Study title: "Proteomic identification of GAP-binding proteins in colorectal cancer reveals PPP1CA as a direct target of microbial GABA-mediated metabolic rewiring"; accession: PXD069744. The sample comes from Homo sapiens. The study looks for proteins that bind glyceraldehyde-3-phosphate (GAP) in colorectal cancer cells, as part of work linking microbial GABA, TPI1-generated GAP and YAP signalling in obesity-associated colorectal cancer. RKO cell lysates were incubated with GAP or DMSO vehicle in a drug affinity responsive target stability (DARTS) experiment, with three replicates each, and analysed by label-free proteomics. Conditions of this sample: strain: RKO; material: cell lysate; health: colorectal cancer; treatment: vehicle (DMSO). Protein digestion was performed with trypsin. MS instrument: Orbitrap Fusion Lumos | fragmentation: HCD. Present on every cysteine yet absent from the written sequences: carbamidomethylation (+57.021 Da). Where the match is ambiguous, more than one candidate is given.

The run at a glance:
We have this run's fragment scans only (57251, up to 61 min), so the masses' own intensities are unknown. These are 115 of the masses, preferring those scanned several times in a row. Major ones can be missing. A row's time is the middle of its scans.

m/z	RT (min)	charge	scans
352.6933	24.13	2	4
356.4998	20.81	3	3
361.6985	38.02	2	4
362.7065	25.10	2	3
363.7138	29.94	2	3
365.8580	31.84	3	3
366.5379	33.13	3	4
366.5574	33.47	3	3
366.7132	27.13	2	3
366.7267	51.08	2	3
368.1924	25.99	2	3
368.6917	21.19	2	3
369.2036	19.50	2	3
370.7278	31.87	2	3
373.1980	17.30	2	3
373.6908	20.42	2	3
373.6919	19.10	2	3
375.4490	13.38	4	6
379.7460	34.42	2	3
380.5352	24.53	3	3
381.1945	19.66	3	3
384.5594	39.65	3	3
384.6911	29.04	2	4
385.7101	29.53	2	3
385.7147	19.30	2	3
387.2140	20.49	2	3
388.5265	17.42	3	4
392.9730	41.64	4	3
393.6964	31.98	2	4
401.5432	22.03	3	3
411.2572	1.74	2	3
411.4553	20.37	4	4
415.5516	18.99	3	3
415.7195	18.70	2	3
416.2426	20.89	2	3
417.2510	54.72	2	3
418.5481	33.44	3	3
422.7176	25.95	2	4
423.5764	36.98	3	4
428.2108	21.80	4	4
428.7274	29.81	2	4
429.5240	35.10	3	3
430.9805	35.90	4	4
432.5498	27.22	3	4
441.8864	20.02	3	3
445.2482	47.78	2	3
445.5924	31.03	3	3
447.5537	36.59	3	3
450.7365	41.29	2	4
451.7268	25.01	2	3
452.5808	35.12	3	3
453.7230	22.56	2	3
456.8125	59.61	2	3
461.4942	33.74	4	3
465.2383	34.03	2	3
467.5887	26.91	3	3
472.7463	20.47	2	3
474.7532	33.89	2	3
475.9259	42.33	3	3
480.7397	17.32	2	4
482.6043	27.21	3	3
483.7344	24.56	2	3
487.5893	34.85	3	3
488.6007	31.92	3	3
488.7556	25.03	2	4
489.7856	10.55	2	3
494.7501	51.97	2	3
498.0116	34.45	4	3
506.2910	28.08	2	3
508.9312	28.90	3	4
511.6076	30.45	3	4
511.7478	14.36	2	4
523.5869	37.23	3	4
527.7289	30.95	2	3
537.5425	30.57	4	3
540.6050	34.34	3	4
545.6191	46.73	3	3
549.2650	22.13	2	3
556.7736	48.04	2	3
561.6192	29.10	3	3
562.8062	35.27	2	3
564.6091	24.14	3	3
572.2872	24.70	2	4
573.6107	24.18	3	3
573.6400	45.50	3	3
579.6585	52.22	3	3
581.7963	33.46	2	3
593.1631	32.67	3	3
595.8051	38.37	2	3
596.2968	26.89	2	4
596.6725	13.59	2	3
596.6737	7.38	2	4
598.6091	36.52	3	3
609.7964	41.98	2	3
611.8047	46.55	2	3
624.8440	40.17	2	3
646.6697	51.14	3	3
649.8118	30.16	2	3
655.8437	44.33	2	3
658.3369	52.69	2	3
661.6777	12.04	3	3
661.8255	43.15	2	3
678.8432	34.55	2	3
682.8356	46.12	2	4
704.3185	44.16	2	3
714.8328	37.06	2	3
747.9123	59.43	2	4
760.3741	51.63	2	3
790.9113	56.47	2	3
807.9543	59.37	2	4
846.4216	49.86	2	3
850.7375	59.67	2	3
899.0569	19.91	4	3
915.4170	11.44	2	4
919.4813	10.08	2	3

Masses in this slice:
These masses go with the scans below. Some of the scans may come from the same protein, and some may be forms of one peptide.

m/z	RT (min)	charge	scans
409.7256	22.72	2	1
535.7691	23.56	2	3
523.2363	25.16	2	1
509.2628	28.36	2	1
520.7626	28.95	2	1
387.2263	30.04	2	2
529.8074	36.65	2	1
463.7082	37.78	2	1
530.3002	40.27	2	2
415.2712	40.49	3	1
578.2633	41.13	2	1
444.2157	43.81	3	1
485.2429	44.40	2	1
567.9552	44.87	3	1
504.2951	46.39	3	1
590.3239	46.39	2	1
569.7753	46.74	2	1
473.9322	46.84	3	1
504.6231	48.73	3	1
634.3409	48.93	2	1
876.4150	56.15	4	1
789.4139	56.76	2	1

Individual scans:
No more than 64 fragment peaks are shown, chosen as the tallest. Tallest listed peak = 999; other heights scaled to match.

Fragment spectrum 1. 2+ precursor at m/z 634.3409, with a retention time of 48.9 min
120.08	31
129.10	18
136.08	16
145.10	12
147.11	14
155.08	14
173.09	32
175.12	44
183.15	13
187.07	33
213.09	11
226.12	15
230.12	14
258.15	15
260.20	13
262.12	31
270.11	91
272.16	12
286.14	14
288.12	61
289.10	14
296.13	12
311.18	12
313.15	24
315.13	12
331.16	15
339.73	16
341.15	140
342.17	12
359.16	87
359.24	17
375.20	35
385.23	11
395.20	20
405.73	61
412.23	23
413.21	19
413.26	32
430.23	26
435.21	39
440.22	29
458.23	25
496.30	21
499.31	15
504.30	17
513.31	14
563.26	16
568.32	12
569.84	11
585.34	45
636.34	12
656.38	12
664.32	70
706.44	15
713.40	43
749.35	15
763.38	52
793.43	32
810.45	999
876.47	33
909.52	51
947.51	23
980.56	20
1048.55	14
Possible peptides: {"GETAVPGAPEALR": "99%"}
Protein: Glycerol-3-phosphate phosphatase (PGP, A6NDG6)
Annotated peaks: y8 (810.45) | b4-18 (341.15) | b3-18 (270.11) | b4 (359.16) | y8^2 (405.73) | b3 (288.12) | y9 (909.52) | y5 (585.34) | y1 (175.12) | y7 (713.40) | b2 (187.07) | y8-17 (793.43) | internal TA (173.09) | b5-18 (440.22) | a5 (430.23) | b5 (458.23) | y10 (980.56) | internal PGA (226.12) | a4 (331.16) | internal PG (155.08) | internal TA-28 (145.10) | y6 (656.38) | y5-17 (568.32) | internal TAV (272.16)
Apparently also in the isolation window: RPNKPLFTALVTQCQK [z=3] - y1 (147.11) | y3 (435.21) | b4 (496.30) | y4 (563.26) | y5 (664.32) | b6 (706.44) | y6 (763.38) | y7 (876.47) | y8 (947.51) | y9 (1048.55)

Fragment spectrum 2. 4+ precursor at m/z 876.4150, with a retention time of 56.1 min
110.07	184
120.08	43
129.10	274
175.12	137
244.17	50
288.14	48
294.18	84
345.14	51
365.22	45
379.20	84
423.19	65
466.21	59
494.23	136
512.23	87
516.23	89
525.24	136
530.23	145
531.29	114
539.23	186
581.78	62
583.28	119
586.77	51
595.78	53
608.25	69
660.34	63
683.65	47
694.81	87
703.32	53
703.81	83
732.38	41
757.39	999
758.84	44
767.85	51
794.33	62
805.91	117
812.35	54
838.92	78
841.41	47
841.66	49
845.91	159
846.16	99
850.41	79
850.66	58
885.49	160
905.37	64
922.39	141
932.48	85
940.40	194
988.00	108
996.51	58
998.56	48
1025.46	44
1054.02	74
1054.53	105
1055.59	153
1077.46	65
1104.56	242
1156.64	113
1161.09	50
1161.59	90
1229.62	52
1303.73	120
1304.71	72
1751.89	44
Possible peptides: unknown

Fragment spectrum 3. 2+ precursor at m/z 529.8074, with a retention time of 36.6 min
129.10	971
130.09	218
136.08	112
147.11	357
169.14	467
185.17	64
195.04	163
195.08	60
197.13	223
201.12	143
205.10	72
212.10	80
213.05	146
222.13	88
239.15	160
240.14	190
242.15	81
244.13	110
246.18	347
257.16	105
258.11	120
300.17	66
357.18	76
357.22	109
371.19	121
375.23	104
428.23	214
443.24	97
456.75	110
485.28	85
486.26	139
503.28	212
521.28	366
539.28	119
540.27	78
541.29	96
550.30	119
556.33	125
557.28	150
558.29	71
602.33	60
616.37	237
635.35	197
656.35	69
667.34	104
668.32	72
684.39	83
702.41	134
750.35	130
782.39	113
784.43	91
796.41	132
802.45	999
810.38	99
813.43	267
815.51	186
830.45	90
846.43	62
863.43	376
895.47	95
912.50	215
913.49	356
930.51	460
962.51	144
Possible peptides: {"KQWLQEVK": "99%"}
Protein: Aspartate aminotransferase, mitochondrial (GOT2, P00505)
Annotated peaks: y6 (802.45) | y1-18 (129.10) | y7 (930.51) | y1 (147.11) | y7-17 (913.49) | y2 (246.18) | b6 (813.43) | y5 (616.37) | y1-17 (130.09) | b7 (912.50) | internal QWL (428.23) | y4 (503.28) | b2-17 (240.14) | b2-18 (239.15) | internal WLQE (557.28) | y4-17 (486.26) | b6-17 (796.41) | b4 (556.33) | internal LQE (371.19) | internal QE (258.11) | b7^2 (456.75) | y3-18 (357.22) | b2 (257.16) | y3 (375.23) | b3 (443.24) | b7-17 (895.47) | y4-18 (485.28) | b5 (684.39) | internal LQ (242.15) | y5-17^2 (300.17)

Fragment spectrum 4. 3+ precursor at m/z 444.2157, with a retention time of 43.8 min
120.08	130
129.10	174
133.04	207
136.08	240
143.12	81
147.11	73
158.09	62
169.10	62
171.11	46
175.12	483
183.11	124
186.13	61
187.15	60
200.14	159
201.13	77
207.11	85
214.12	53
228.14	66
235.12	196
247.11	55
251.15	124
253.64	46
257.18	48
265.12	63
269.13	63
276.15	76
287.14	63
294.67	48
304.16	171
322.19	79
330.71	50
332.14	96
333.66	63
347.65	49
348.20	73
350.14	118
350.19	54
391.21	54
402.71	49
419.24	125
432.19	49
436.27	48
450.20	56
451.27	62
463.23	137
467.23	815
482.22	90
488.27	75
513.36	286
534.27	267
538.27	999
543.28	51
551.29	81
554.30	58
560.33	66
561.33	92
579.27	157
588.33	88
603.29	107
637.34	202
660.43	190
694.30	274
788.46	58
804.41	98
Possible peptides: {"DPHLACVAYER": "99%"}
Protein: Clathrin heavy chain 1 (CLTC, Q00610) (or a close relative)
Annotated peaks: y4 (538.27) | y3 (467.23) | y1 (175.12) | b6 (694.30) | b5 (534.27) | imm Y (136.08) | imm C(cam) (133.04) | y5 (637.34) | internal PH (235.12) | y2 (304.16) | internal PHLAC (579.27) | b4 (463.23) | internal PHLA (419.24) | internal HL (251.15) | b3 (350.14) | b3-18 (332.14) | internal HLAC (482.22) | internal VA-28 (143.12) | internal HLA (322.19) | internal PHL (348.20) | y2-17 (287.14) | y1-17 (158.09) | y3-17 (450.20) | b6^2 (347.65) | internal VA (171.11)

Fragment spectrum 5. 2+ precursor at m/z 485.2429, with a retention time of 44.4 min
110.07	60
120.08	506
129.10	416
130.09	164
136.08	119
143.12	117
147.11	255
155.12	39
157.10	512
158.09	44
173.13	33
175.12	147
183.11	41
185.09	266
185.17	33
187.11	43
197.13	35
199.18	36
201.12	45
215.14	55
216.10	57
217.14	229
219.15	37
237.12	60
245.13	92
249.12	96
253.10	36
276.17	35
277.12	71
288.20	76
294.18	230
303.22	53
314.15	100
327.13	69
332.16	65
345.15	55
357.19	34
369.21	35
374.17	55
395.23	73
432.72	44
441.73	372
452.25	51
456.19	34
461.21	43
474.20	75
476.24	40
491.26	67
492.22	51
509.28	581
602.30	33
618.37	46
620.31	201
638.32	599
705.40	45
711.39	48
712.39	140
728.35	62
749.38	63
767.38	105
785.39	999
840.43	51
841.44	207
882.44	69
Possible peptides: {"SPFEGGTFK": "99%"}
Protein: Ubiquitin-conjugating enzyme E2 N (UBE2N, P61088) (or a close relative)
Annotated peaks: y7 (785.39) | y6 (638.32) | y5 (509.28) | a2 (157.10) | imm F (120.08) | y1-18 (129.10) | y8^2 (441.73) | b2 (185.09) | y1 (147.11) | y2 (294.18) | internal PF-28 (217.14) | y6-18 (620.31) | y1-17 (130.09) | y7-18 (767.38) | b3-18 (314.15) | internal TF (249.12) | internal PF (245.13) | y3 (395.23) | internal FE (277.12) | y8 (882.44) | y5-18 (491.26) | b3 (332.16) | internal GGT (216.10) | internal PFE (374.17) | y4 (452.25) | y8-18^2 (432.72) | b4 (461.21) | prec-18^2 (476.24) | y2-18 (276.17)

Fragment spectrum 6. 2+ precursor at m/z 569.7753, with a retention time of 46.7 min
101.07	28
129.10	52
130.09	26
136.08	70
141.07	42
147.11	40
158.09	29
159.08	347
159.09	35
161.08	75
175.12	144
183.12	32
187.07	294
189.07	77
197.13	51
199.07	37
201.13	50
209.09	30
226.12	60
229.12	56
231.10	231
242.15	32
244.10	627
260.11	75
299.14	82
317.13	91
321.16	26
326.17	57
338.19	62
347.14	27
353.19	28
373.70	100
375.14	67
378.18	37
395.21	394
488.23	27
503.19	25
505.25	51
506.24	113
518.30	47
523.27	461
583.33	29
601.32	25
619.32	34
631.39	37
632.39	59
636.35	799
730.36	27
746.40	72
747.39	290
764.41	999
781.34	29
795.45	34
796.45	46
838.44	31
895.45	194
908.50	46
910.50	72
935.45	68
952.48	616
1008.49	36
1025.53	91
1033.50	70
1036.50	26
Possible peptides: {"DAGMQLQGYR": "99%"}
Protein: Aspartate aminotransferase, mitochondrial (GOT2, P00505)
Annotated peaks: y6 (764.41) | y5 (636.35) | b3 (244.10) | y8 (952.48) | y4 (523.27) | y3 (395.21) | a2 (159.08) | b2 (187.07) | y6-17 (747.39) | y7 (895.45) | y1 (175.12) | y4-17 (506.24) | internal GMQ (317.13) | internal GM (189.07) | internal GM-28 (161.08) | internal MQ (260.11) | imm Y (136.08) | y8-17 (935.45) | b4 (375.14) | y2 (338.19) | y4-18 (505.25) | y3-17 (378.18) | y5-17 (619.32) | internal QL (242.15) | y1-17 (158.09) | imm Q (101.07) | a4 (347.14) | y2-17 (321.16) | b5 (503.19)

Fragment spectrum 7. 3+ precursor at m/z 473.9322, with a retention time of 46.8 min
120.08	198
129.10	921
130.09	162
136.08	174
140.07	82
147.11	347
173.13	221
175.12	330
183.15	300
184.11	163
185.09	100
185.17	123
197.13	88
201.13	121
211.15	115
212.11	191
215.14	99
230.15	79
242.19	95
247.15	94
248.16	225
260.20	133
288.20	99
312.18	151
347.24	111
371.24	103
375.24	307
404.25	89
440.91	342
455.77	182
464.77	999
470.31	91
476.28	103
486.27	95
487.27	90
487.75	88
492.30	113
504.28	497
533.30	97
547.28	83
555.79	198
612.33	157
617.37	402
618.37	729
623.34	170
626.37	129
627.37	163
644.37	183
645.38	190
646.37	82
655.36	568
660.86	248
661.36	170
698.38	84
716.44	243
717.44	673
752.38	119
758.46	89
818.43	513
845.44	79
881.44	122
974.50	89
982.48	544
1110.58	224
Possible peptides: {"VPLKTEEFEVTK": "99%"}
Protein: Myeloid-derived growth factor (MYDGF, Q969H8)
Annotated peaks: y1-18 (129.10) | y8 (982.48) | y1 (147.11) | y11^3 (440.91) | y11^2 (660.86) | y2 (248.16) | y9 (1110.58) | y9^2 (555.79) | imm F (120.08) | y5 (623.34) | y1-17 (130.09) | y10^2 (612.33) | y5^2 (312.18) | y7 (881.44) | y6 (752.38) | b4-17^2 (211.15) | y3 (347.24) | y4 (476.28) | b2 (197.13) | internal PLKTEE (698.38) | y9-17^2 (547.28) | y2-18 (230.15)

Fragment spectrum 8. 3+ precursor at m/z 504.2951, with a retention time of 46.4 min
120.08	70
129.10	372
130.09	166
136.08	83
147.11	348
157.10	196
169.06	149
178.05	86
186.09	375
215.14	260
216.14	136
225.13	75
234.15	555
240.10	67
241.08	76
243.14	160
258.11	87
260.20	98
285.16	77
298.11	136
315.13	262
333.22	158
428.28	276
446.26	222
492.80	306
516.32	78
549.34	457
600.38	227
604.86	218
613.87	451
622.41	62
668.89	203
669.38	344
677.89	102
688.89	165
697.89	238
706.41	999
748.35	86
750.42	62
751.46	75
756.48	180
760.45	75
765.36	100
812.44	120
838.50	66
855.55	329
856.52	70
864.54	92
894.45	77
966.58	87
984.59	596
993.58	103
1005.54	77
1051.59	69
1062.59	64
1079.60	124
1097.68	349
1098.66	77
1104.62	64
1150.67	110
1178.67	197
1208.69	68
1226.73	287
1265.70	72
Possible peptides: {"VGQEIEVRPGIVSK": "99%"}
Protein: Eukaryotic translation initiation factor 2 subunit 3 (EIF2S3, P41091)
Annotated peaks: y13^2 (706.41) | y9 (984.59) | y2 (234.15) | y10^2 (549.34) | y11^2 (613.87) | internal GQ (186.09) | a2 (129.10) | y10 (1097.68) | y1 (147.11) | y12-17^2 (669.38) | y8 (855.55) | y9^2 (492.80) | y11 (1226.73) | y8^2 (428.28) | internal GQE (315.13) | y4-17^2 (215.14) | y13-17^2 (697.89) | y6 (600.38) | y11-18^2 (604.86) | y12-18^2 (668.89) | b11 (1178.67) | b2 (157.10) | y7 (756.48) | y1-17 (130.09) | internal EI (243.14) | y3 (333.22) | y2-18 (216.14) | a11 (1150.67) | y12^2 (677.89) | internal QE (258.11) | y9-18 (966.58) | b3 (285.16) | internal EI-18 (225.13) | internal QE-18 (240.10)

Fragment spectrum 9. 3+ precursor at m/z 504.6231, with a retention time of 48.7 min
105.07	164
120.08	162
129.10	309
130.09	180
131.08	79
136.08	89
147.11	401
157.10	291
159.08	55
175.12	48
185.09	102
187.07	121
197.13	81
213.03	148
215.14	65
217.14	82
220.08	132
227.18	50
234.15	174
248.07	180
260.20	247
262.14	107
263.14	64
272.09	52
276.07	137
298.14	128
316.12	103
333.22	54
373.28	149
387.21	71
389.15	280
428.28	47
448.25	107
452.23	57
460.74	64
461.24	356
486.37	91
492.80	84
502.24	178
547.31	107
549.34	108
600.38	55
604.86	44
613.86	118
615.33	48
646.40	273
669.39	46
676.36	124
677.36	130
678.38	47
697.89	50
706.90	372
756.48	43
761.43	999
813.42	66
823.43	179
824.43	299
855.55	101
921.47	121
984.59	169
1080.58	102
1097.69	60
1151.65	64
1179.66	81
Compared with scan 8, the neutral mass is about 0.98 Da heavier. Shared peaks include scan 8's y7, y8, y8^2, y9, y9^2, y10, y10^2 and y11^2. Shifted by that mass, divided by the ion's charge: scan 8's b11 to 1179.66, y12^2 to 678.38, y13^2 to 706.90.
Possible peptides: {"VGQ(+0.98)EIEVRPGIVSK": "99%"}
Protein: Eukaryotic translation initiation factor 2 subunit 3 (EIF2S3, P41091)
Annotated peaks: y1 (147.11) | y13^2 (706.90) | a2 (129.10) | b2 (157.10) | y1-17 (130.09) | y2 (234.15) | y9 (984.59) | y11^2 (613.86) | y10^2 (549.34) | internal GQ(+0.98)E (316.12) | y8 (855.55) | y9^2 (492.80) | b11 (1179.66) | y4-17^2 (215.14) | a11 (1151.65) | y10 (1097.69) | y6 (600.38) | y3 (333.22) | y13-18^2 (697.89) | y8^2 (428.28) | y12^2 (678.38) | y12-18^2 (669.39) | y11-18^2 (604.86) | y7 (756.48)

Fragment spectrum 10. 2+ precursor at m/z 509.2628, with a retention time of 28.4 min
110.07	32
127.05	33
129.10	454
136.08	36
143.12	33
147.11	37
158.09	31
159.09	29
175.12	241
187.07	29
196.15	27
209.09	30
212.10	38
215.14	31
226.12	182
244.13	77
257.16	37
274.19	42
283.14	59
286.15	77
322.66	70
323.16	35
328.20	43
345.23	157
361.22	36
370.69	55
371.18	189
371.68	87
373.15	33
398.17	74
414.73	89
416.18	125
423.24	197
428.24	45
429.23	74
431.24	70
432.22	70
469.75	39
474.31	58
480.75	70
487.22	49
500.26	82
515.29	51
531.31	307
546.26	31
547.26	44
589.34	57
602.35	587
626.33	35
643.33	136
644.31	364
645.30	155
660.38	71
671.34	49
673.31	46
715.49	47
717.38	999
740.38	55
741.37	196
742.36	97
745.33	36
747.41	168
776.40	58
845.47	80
Possible peptides: {"GDKDAWAVR": "99%"}
Protein: Aspartate aminotransferase, mitochondrial (GOT2, P00505)
Annotated peaks: y6 (717.38) | y5 (602.35) | y4 (531.31) | y1 (175.12) | y7^2 (423.24) | y3 (345.23) | b4 (416.18) | y7-17^2 (414.73) | prec-18^2 (500.26) | y7 (845.47) | internal DK (244.13) | b4-18 (398.17) | y8^2 (480.75) | b3-18 (283.14) | b5 (487.22) | y3-17 (328.20) | y2 (274.19) | y2-17 (257.16) | internal DAW (373.15) | y1-17 (158.09) | imm W (159.09) | internal DA (187.07)

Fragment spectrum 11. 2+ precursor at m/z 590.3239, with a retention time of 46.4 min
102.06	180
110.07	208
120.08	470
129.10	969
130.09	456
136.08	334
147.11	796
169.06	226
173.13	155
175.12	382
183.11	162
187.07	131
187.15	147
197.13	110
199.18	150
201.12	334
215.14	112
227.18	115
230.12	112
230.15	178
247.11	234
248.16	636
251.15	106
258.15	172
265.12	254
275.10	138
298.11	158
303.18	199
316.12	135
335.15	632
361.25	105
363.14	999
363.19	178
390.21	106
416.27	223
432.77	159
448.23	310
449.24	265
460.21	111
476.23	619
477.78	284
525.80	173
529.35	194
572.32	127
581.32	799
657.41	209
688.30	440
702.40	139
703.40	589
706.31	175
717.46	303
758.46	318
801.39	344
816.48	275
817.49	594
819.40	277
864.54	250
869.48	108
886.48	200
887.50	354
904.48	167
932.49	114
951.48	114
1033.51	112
Possible peptides: {"EGQ(+0.98)FKDIITK": "99%"}
Protein: Clathrin heavy chain 1 (CLTC, Q00610) (or a close relative)
Annotated peaks: y1-18 (129.10) | prec-18^2 (581.32) | y1 (147.11) | y2 (248.16) | imm F (120.08) | y1-17 (130.09) | b6-18 (688.30) | b7-18 (801.39) | y6 (717.46) | b7 (819.40) | b2-18 (169.06) | a1 (102.06) | y2-18 (230.15) | b6 (706.31) | y9^2 (525.80) | a8 (904.48) | y7^2 (432.77) | b3-18 (298.11) | b3 (316.12) | b2 (187.07) | b8 (932.49) | y3 (361.25)

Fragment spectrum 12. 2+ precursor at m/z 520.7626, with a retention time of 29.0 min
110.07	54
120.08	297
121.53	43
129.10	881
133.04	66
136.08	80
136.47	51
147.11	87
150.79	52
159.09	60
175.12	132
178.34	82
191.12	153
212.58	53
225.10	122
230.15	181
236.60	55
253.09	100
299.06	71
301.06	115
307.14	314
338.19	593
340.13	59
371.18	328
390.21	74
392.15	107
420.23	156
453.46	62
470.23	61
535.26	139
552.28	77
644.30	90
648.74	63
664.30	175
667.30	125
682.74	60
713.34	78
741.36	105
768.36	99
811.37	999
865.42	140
Possible peptides: {"TKFEN(+0.98)LCK": "99%"}
Protein: Heat shock protein HSP 90-alpha (HSP90AA1, P07900) (or a close relative)
Annotated peaks: y6 (811.37) | y1-18 (129.10) | y2 (307.14) | imm F (120.08) | b2 (230.15) | y5 (664.30) | y3 (420.23) | y4 (535.26) | internal FEN(+0.98) (392.15) | y1 (147.11) | imm C(cam) (133.04) | y7^2 (470.23)

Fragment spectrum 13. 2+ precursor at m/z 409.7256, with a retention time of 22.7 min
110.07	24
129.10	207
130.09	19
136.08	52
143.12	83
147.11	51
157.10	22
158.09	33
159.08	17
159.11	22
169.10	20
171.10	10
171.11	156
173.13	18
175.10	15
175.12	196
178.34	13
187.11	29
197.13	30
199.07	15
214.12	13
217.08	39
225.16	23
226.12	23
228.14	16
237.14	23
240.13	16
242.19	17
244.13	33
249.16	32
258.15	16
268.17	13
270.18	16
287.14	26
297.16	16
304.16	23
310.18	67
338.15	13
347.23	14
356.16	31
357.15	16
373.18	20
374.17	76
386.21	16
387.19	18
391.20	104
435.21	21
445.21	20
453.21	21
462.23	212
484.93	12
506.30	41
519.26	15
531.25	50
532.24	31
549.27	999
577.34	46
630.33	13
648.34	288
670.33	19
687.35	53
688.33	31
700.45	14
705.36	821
Possible peptides: {"LGVSASER": "99%"}
Protein: Methionine--tRNA ligase, mitochondrial (MARS2, Q96GW9)
Annotated peaks: y5 (549.27) | y7 (705.36) | y6 (648.34) | y4 (462.23) | internal GV-28 (129.10) | y1 (175.12) | b2 (171.11) | y3 (391.20) | a2 (143.12) | y3-17 (374.17) | y7-18 (687.35) | y5-18 (531.25) | internal SE (217.08) | internal GVS (244.13) | y1-17 (158.09) | y5-17 (532.24) | y7-17 (688.33) | internal VS (187.11) | y2-17 (287.14) | internal GVS-18 (226.12) | y2 (304.16) | internal GV (157.10) | internal VS-28 (159.11) | internal VS-18 (169.10) | y4-17 (445.21) | internal SA (159.08) | a3 (242.19) | internal VSA (258.15) | b3 (270.18) | internal SE-18 (199.07) | y6-18 (630.33)

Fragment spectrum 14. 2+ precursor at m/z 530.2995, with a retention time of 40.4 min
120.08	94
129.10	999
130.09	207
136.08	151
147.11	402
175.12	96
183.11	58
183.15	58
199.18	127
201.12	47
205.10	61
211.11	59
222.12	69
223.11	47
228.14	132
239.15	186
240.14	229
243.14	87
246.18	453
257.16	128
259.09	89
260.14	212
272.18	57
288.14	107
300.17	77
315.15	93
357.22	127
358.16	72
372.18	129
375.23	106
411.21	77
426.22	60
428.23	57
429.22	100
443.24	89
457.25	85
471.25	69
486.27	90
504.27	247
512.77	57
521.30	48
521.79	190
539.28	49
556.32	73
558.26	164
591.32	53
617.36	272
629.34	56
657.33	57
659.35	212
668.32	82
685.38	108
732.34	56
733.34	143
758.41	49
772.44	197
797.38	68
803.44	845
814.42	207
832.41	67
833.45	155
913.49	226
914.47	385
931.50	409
Against scan 3, this peptide measures about 0.98 Da heavier. Shared peaks include scan 3's b2, b3, b4, y1, y2 and y3. Moved by the same mass, divided by the ion's charge: scan 3's b5 to 685.38, b6 to 814.42, b7 to 913.49, b7^2 to 457.25, y4 to 504.27.
Possible peptides: {"KQWLQ(+0.98)EVK": "99%"}
Protein: Aspartate aminotransferase, mitochondrial (GOT2, P00505)
Annotated peaks: y1-18 (129.10) | y6 (803.44) | y2 (246.18) | y7 (931.50) | y1 (147.11) | y7-17 (914.47) | y5 (617.36) | y4 (504.27) | b2-17 (240.14) | b7 (913.49) | b6 (814.42) | y1-17 (130.09) | prec-17^2 (521.79) | b2-18 (239.15) | internal WLQ(+0.98)E (558.26) | internal LQ(+0.98)E (372.18) | b2 (257.16) | y3-18 (357.22) | b5 (685.38) | y3 (375.23) | internal WLQ(+0.98) (429.22) | internal QW (315.15) | internal Q(+0.98)E (259.09) | b3 (443.24) | internal LQ(+0.98) (243.14) | b7^2 (457.25) | internal WL (300.17) | b4 (556.32) | internal Q(+0.98)EV (358.16) | internal LQ(+0.98)EV (471.25) | b3-17 (426.22) | internal QWL (428.23) | internal WL-28 (272.18) | prec-18^2 (521.30)

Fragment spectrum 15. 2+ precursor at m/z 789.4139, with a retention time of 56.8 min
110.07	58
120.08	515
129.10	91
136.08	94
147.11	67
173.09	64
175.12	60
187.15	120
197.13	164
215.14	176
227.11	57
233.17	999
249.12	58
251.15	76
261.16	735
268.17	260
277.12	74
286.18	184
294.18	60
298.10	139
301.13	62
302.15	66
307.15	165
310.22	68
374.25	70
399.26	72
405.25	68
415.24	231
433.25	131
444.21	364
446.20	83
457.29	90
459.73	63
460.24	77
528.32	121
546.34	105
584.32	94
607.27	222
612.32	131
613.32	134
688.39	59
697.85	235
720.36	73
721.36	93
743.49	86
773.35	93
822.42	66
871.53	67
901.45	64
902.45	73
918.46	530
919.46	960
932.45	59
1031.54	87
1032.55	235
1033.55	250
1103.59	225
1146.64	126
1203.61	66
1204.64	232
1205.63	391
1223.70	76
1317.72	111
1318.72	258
Possible peptides: unknown

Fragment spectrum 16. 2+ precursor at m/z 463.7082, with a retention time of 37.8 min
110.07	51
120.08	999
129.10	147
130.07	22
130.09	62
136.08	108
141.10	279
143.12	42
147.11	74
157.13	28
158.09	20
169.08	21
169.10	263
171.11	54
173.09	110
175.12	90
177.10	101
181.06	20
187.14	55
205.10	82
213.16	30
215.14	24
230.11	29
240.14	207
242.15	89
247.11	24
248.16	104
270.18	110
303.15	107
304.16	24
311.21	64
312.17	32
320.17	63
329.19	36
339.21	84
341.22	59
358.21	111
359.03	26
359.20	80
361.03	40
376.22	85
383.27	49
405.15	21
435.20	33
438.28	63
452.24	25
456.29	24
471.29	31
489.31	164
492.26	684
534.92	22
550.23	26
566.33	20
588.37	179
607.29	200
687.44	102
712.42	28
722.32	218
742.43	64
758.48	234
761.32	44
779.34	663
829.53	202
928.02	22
Possible peptides: {"FGDDYRPG": "99%"}
Protein: Heparan sulfate 2-O-sulfotransferase 1 (HS2ST1, Q7LGA3)
Annotated peaks: imm F (120.08) | y4 (492.26) | y7 (779.34) | y6 (722.32) | y5 (607.29) | y2 (173.09) | imm Y (136.08) | a2 (177.10) | b2 (205.10) | internal YR (320.17) | y7-18 (761.32) | internal DYR (435.20) | y3-17 (312.17) | internal DDYR (550.23)

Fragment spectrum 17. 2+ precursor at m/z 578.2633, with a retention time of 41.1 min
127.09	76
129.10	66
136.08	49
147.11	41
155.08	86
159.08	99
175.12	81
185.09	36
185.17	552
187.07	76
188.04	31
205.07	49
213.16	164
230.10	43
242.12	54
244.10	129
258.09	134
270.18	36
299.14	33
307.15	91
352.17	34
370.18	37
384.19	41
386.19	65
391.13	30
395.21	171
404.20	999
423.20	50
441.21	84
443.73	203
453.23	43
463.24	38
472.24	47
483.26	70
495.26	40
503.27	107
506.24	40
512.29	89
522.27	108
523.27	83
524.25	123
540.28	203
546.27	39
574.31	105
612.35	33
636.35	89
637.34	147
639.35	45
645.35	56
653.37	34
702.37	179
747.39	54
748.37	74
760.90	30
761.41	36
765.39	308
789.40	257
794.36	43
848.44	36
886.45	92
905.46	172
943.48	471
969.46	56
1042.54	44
Against scan 6, this peptide measures about 16.98 Da heavier. The peaks in common include that scan's b2, b3, y1 and y3. Shifted by that mass: that scan's y8 to 969.46.
Possible peptides: {"DAGM(+15.99)QLQ(+0.98)GYR": "95%"}
Protein: Aspartate aminotransferase, mitochondrial (GOT2, P00505)
Annotated peaks: y6 (765.39) | y8-64 (905.46) | y3 (395.21) | y5 (637.34) | b3 (244.10) | y4 (524.25) | a2 (159.08) | y1 (175.12) | b2 (187.07) | y6-17 (748.37) | y8 (969.46) | imm Y (136.08) | y4-18 (506.24) | prec-64^2 (546.27) | y7-64 (848.44) | b4 (391.13)

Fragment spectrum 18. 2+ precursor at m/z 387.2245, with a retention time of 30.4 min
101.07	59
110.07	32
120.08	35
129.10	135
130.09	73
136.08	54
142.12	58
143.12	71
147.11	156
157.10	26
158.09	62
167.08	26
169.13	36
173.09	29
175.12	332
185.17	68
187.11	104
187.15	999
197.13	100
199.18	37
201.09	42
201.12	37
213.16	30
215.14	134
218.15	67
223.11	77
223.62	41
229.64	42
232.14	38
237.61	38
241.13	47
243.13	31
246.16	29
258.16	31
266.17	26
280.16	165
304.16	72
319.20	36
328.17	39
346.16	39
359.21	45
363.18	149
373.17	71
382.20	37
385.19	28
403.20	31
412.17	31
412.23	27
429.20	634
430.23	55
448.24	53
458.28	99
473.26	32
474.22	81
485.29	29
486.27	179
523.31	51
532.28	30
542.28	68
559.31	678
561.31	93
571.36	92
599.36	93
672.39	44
Possible peptides: {"TLRGGGGR": "99%"}
Protein: Isoform 2 of Charged multivesicular body protein 4a (CHMP4A, Q9BY43-2)
Annotated peaks: a2 (187.15) | y6 (559.31) | y1 (175.12) | y6^2 (280.16) | b2 (215.14) | b2-18 (197.13) | y6-17 (542.28) | y1-17 (158.09) | y7 (672.39) | y4-18 (328.17) | y2 (232.14) | y5 (403.20) | b5 (485.29)

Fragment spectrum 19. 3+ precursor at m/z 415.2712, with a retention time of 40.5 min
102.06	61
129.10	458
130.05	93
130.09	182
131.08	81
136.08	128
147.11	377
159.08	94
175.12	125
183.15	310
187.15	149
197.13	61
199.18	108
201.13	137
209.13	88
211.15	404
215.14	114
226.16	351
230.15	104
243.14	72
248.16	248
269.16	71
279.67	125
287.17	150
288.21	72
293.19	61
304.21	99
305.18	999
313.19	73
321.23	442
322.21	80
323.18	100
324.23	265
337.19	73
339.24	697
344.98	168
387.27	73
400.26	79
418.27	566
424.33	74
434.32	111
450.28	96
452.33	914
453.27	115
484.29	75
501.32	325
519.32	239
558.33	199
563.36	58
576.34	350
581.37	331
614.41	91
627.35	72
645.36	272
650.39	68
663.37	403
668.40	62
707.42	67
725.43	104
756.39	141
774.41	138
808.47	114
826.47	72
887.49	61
Possible peptides: {"KKPIYINVIR": "90%"}
Protein: Heparan sulfate 2-O-sulfotransferase 1 (HS2ST1, Q7LGA3)
Annotated peaks: b2^2 (129.10) | y4 (501.32) | imm Y (136.08) | y1 (175.12) | y5 (614.41) | y4-17 (484.29) | y3 (387.27) | y2 (288.21)

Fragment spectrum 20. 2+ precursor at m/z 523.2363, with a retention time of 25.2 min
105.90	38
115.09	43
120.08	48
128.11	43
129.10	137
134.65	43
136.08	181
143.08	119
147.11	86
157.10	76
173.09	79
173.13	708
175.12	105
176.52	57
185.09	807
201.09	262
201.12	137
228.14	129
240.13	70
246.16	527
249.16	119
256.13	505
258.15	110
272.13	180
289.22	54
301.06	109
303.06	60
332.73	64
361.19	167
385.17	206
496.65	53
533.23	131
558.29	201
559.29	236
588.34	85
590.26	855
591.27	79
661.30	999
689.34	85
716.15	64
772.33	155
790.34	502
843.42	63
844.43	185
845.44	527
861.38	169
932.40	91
Possible peptides: {"(+42.01)-AAAEAGGDDAR": "99%"}
Protein: Glycerol-3-phosphate phosphatase (PGP, A6NDG6)
Annotated peaks: y7 (661.30) | y6 (590.26) | b2 (185.09) | y2 (246.16) | b3 (256.13) | y8 (790.34) | internal AE (201.09) | b4 (385.17) | internal AAE (272.13) | y9 (861.38) | y3 (361.19) | y8-18 (772.33) | y5 (533.23) | a3 (228.14) | internal AA (143.08) | y1 (175.12) | internal AE-28 (173.09) | a2 (157.10) | internal AA-28 (115.09)

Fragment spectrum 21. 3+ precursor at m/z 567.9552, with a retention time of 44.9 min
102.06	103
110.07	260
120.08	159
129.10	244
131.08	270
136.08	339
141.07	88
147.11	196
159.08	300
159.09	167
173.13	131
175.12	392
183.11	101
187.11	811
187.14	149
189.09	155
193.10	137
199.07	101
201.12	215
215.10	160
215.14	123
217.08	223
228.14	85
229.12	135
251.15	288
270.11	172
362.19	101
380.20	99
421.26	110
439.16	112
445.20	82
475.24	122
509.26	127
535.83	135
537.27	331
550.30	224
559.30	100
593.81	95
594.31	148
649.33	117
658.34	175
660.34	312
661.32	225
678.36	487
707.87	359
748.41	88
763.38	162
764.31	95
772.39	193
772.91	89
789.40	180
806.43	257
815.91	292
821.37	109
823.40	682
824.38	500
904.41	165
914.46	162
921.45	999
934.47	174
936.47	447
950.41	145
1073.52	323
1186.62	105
Possible peptides: {"ASEVQ(+0.98)LHLYGQHYR": "99%"}
Protein: Ectonucleoside triphosphate diphosphohydrolase 2 (ENTPD2, Q9Y5L3)
Annotated peaks: y6 (823.40) | y7 (936.47) | y1 (175.12) | y11^2 (707.87) | imm Y (136.08) | y8^2 (537.27) | y8 (1073.52) | b2 (159.08) | y13^2 (815.91) | a2 (131.08) | imm H (110.07) | y12^2 (772.39) | y10^2 (658.34) | b3-18 (270.11) | y12-18^2 (763.38) | y3 (475.24) | y9 (1186.62) | imm E (102.06) | internal Q(+0.98)LH (380.20) | y9^2 (593.81) | b2-18 (141.07) | internal SEVQ(+0.98) (445.20)

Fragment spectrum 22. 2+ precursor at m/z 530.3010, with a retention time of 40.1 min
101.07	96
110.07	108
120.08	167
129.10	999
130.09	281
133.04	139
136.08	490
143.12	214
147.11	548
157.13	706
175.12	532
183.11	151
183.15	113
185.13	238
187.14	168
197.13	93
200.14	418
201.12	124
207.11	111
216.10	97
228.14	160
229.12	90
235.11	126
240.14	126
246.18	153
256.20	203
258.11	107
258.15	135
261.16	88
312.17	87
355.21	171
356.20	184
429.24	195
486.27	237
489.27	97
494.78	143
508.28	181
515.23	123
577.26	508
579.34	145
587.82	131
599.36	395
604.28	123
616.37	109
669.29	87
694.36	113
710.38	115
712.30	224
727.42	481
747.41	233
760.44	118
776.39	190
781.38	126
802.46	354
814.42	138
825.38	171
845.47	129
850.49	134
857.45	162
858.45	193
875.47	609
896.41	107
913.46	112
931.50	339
Same precursor as scan 14 and at about the same time. A modification may sit on another residue here, which would move the fragments between the two sites. Recurring here: that scan's b6, b7, y1, y2 and y7.
Possible peptides: {"KQ(+0.98)WLQEVK": "99%"}
Protein: Aspartate aminotransferase, mitochondrial (GOT2, P00505)
Annotated peaks: y1-18 (129.10) | y1 (147.11) | y6 (802.46) | y7 (931.50) | y1-17 (130.09) | y4-17 (486.27) | y2 (246.18) | b6 (814.42) | b2 (258.15) | b2-18 (240.14) | b7 (913.46) | y5 (616.37) | imm Q (101.07)

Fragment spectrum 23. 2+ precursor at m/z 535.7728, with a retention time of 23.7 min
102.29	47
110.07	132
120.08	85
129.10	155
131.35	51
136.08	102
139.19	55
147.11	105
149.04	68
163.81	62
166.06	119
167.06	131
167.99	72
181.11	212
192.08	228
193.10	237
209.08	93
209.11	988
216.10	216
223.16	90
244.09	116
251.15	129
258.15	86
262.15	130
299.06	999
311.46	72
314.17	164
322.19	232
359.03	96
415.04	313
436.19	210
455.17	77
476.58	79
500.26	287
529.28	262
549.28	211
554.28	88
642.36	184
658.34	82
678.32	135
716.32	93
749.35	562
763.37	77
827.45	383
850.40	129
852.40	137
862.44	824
Possible peptides: {"AHIAQ(+0.98)LCEK": "99%"}
Protein: Clathrin heavy chain 1 (CLTC, Q00610) (or a close relative)
Annotated peaks: b2 (209.11) | y7 (862.44) | y6 (749.35) | y8^2 (500.26) | b3 (322.19) | a2 (181.11) | y4 (549.28) | y3 (436.19) | internal IAQ(+0.98) (314.17) | y1-18 (129.10) | y5 (678.32) | imm H (110.07) | internal HI (251.15) | y1 (147.11) | internal HI-28 (223.16) | y2-18 (258.15)

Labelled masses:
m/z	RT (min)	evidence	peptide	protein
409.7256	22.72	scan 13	LGVSASER	MARS2
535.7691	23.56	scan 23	AHIAQ(+0.98)LCEK	CLTC (or a close relative)
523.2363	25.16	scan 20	(+42.01)-AAAEAGGDDAR	PGP
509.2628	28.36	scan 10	GDKDAWAVR	GOT2
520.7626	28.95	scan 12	TKFEN(+0.98)LCK	HSP90AA1 (or a close relative)
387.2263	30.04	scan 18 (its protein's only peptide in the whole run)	TLRGGGGR	CHMP4A (rests on one peptide)
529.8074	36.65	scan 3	KQWLQEVK	GOT2
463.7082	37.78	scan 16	FGDDYRPG	HS2ST1
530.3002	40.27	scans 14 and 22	KQ(+0.98)WLQEVK	GOT2
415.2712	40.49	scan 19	KKPIYINVIR	HS2ST1
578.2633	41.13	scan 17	DAGM(+15.99)QLQ(+0.98)GYR	GOT2
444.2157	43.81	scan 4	DPHLACVAYER	CLTC (or a close relative)
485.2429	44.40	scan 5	SPFEGGTFK	UBE2N (or a close relative)
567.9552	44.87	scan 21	ASEVQ(+0.98)LHLYGQHYR	ENTPD2
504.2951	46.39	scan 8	VGQEIEVRPGIVSK	EIF2S3
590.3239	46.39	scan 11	EGQ(+0.98)FKDIITK	CLTC (or a close relative)
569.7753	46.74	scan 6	DAGMQLQGYR	GOT2
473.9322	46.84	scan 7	VPLKTEEFEVTK	MYDGF
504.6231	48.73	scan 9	VGQ(+0.98)EIEVRPGIVSK	EIF2S3
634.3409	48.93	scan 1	GETAVPGAPEALR	PGP
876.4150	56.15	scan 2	unassigned	-
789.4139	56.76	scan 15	unassigned	-

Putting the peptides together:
- Scans 1 and 20: 2 peptides of Glycerol-3-phosphate phosphatase (PGP, A6NDG6). These scans cover residues 2-12 and 42-54 of its 321 residues.
- Scans 3, 6, 10, 14, 17 and 22: 3 peptides of Aspartate aminotransferase, mitochondrial (GOT2, P00505). These scans cover residues 171-180, 254-262 and 338-345 of its 430 residues.
- Scans 4, 11 and 23: 3 peptides of Clathrin heavy chain 1 (CLTC, Q00610). These scans cover residues 611-619, 913-923 and 1388-1397 of its 1675 residues. Each could also come from a close relative.
- Scans 16 and 19: 2 peptides of Heparan sulfate 2-O-sulfotransferase 1 (HS2ST1, Q7LGA3). These scans cover residues 155-164 and 179-186 of its 356 residues.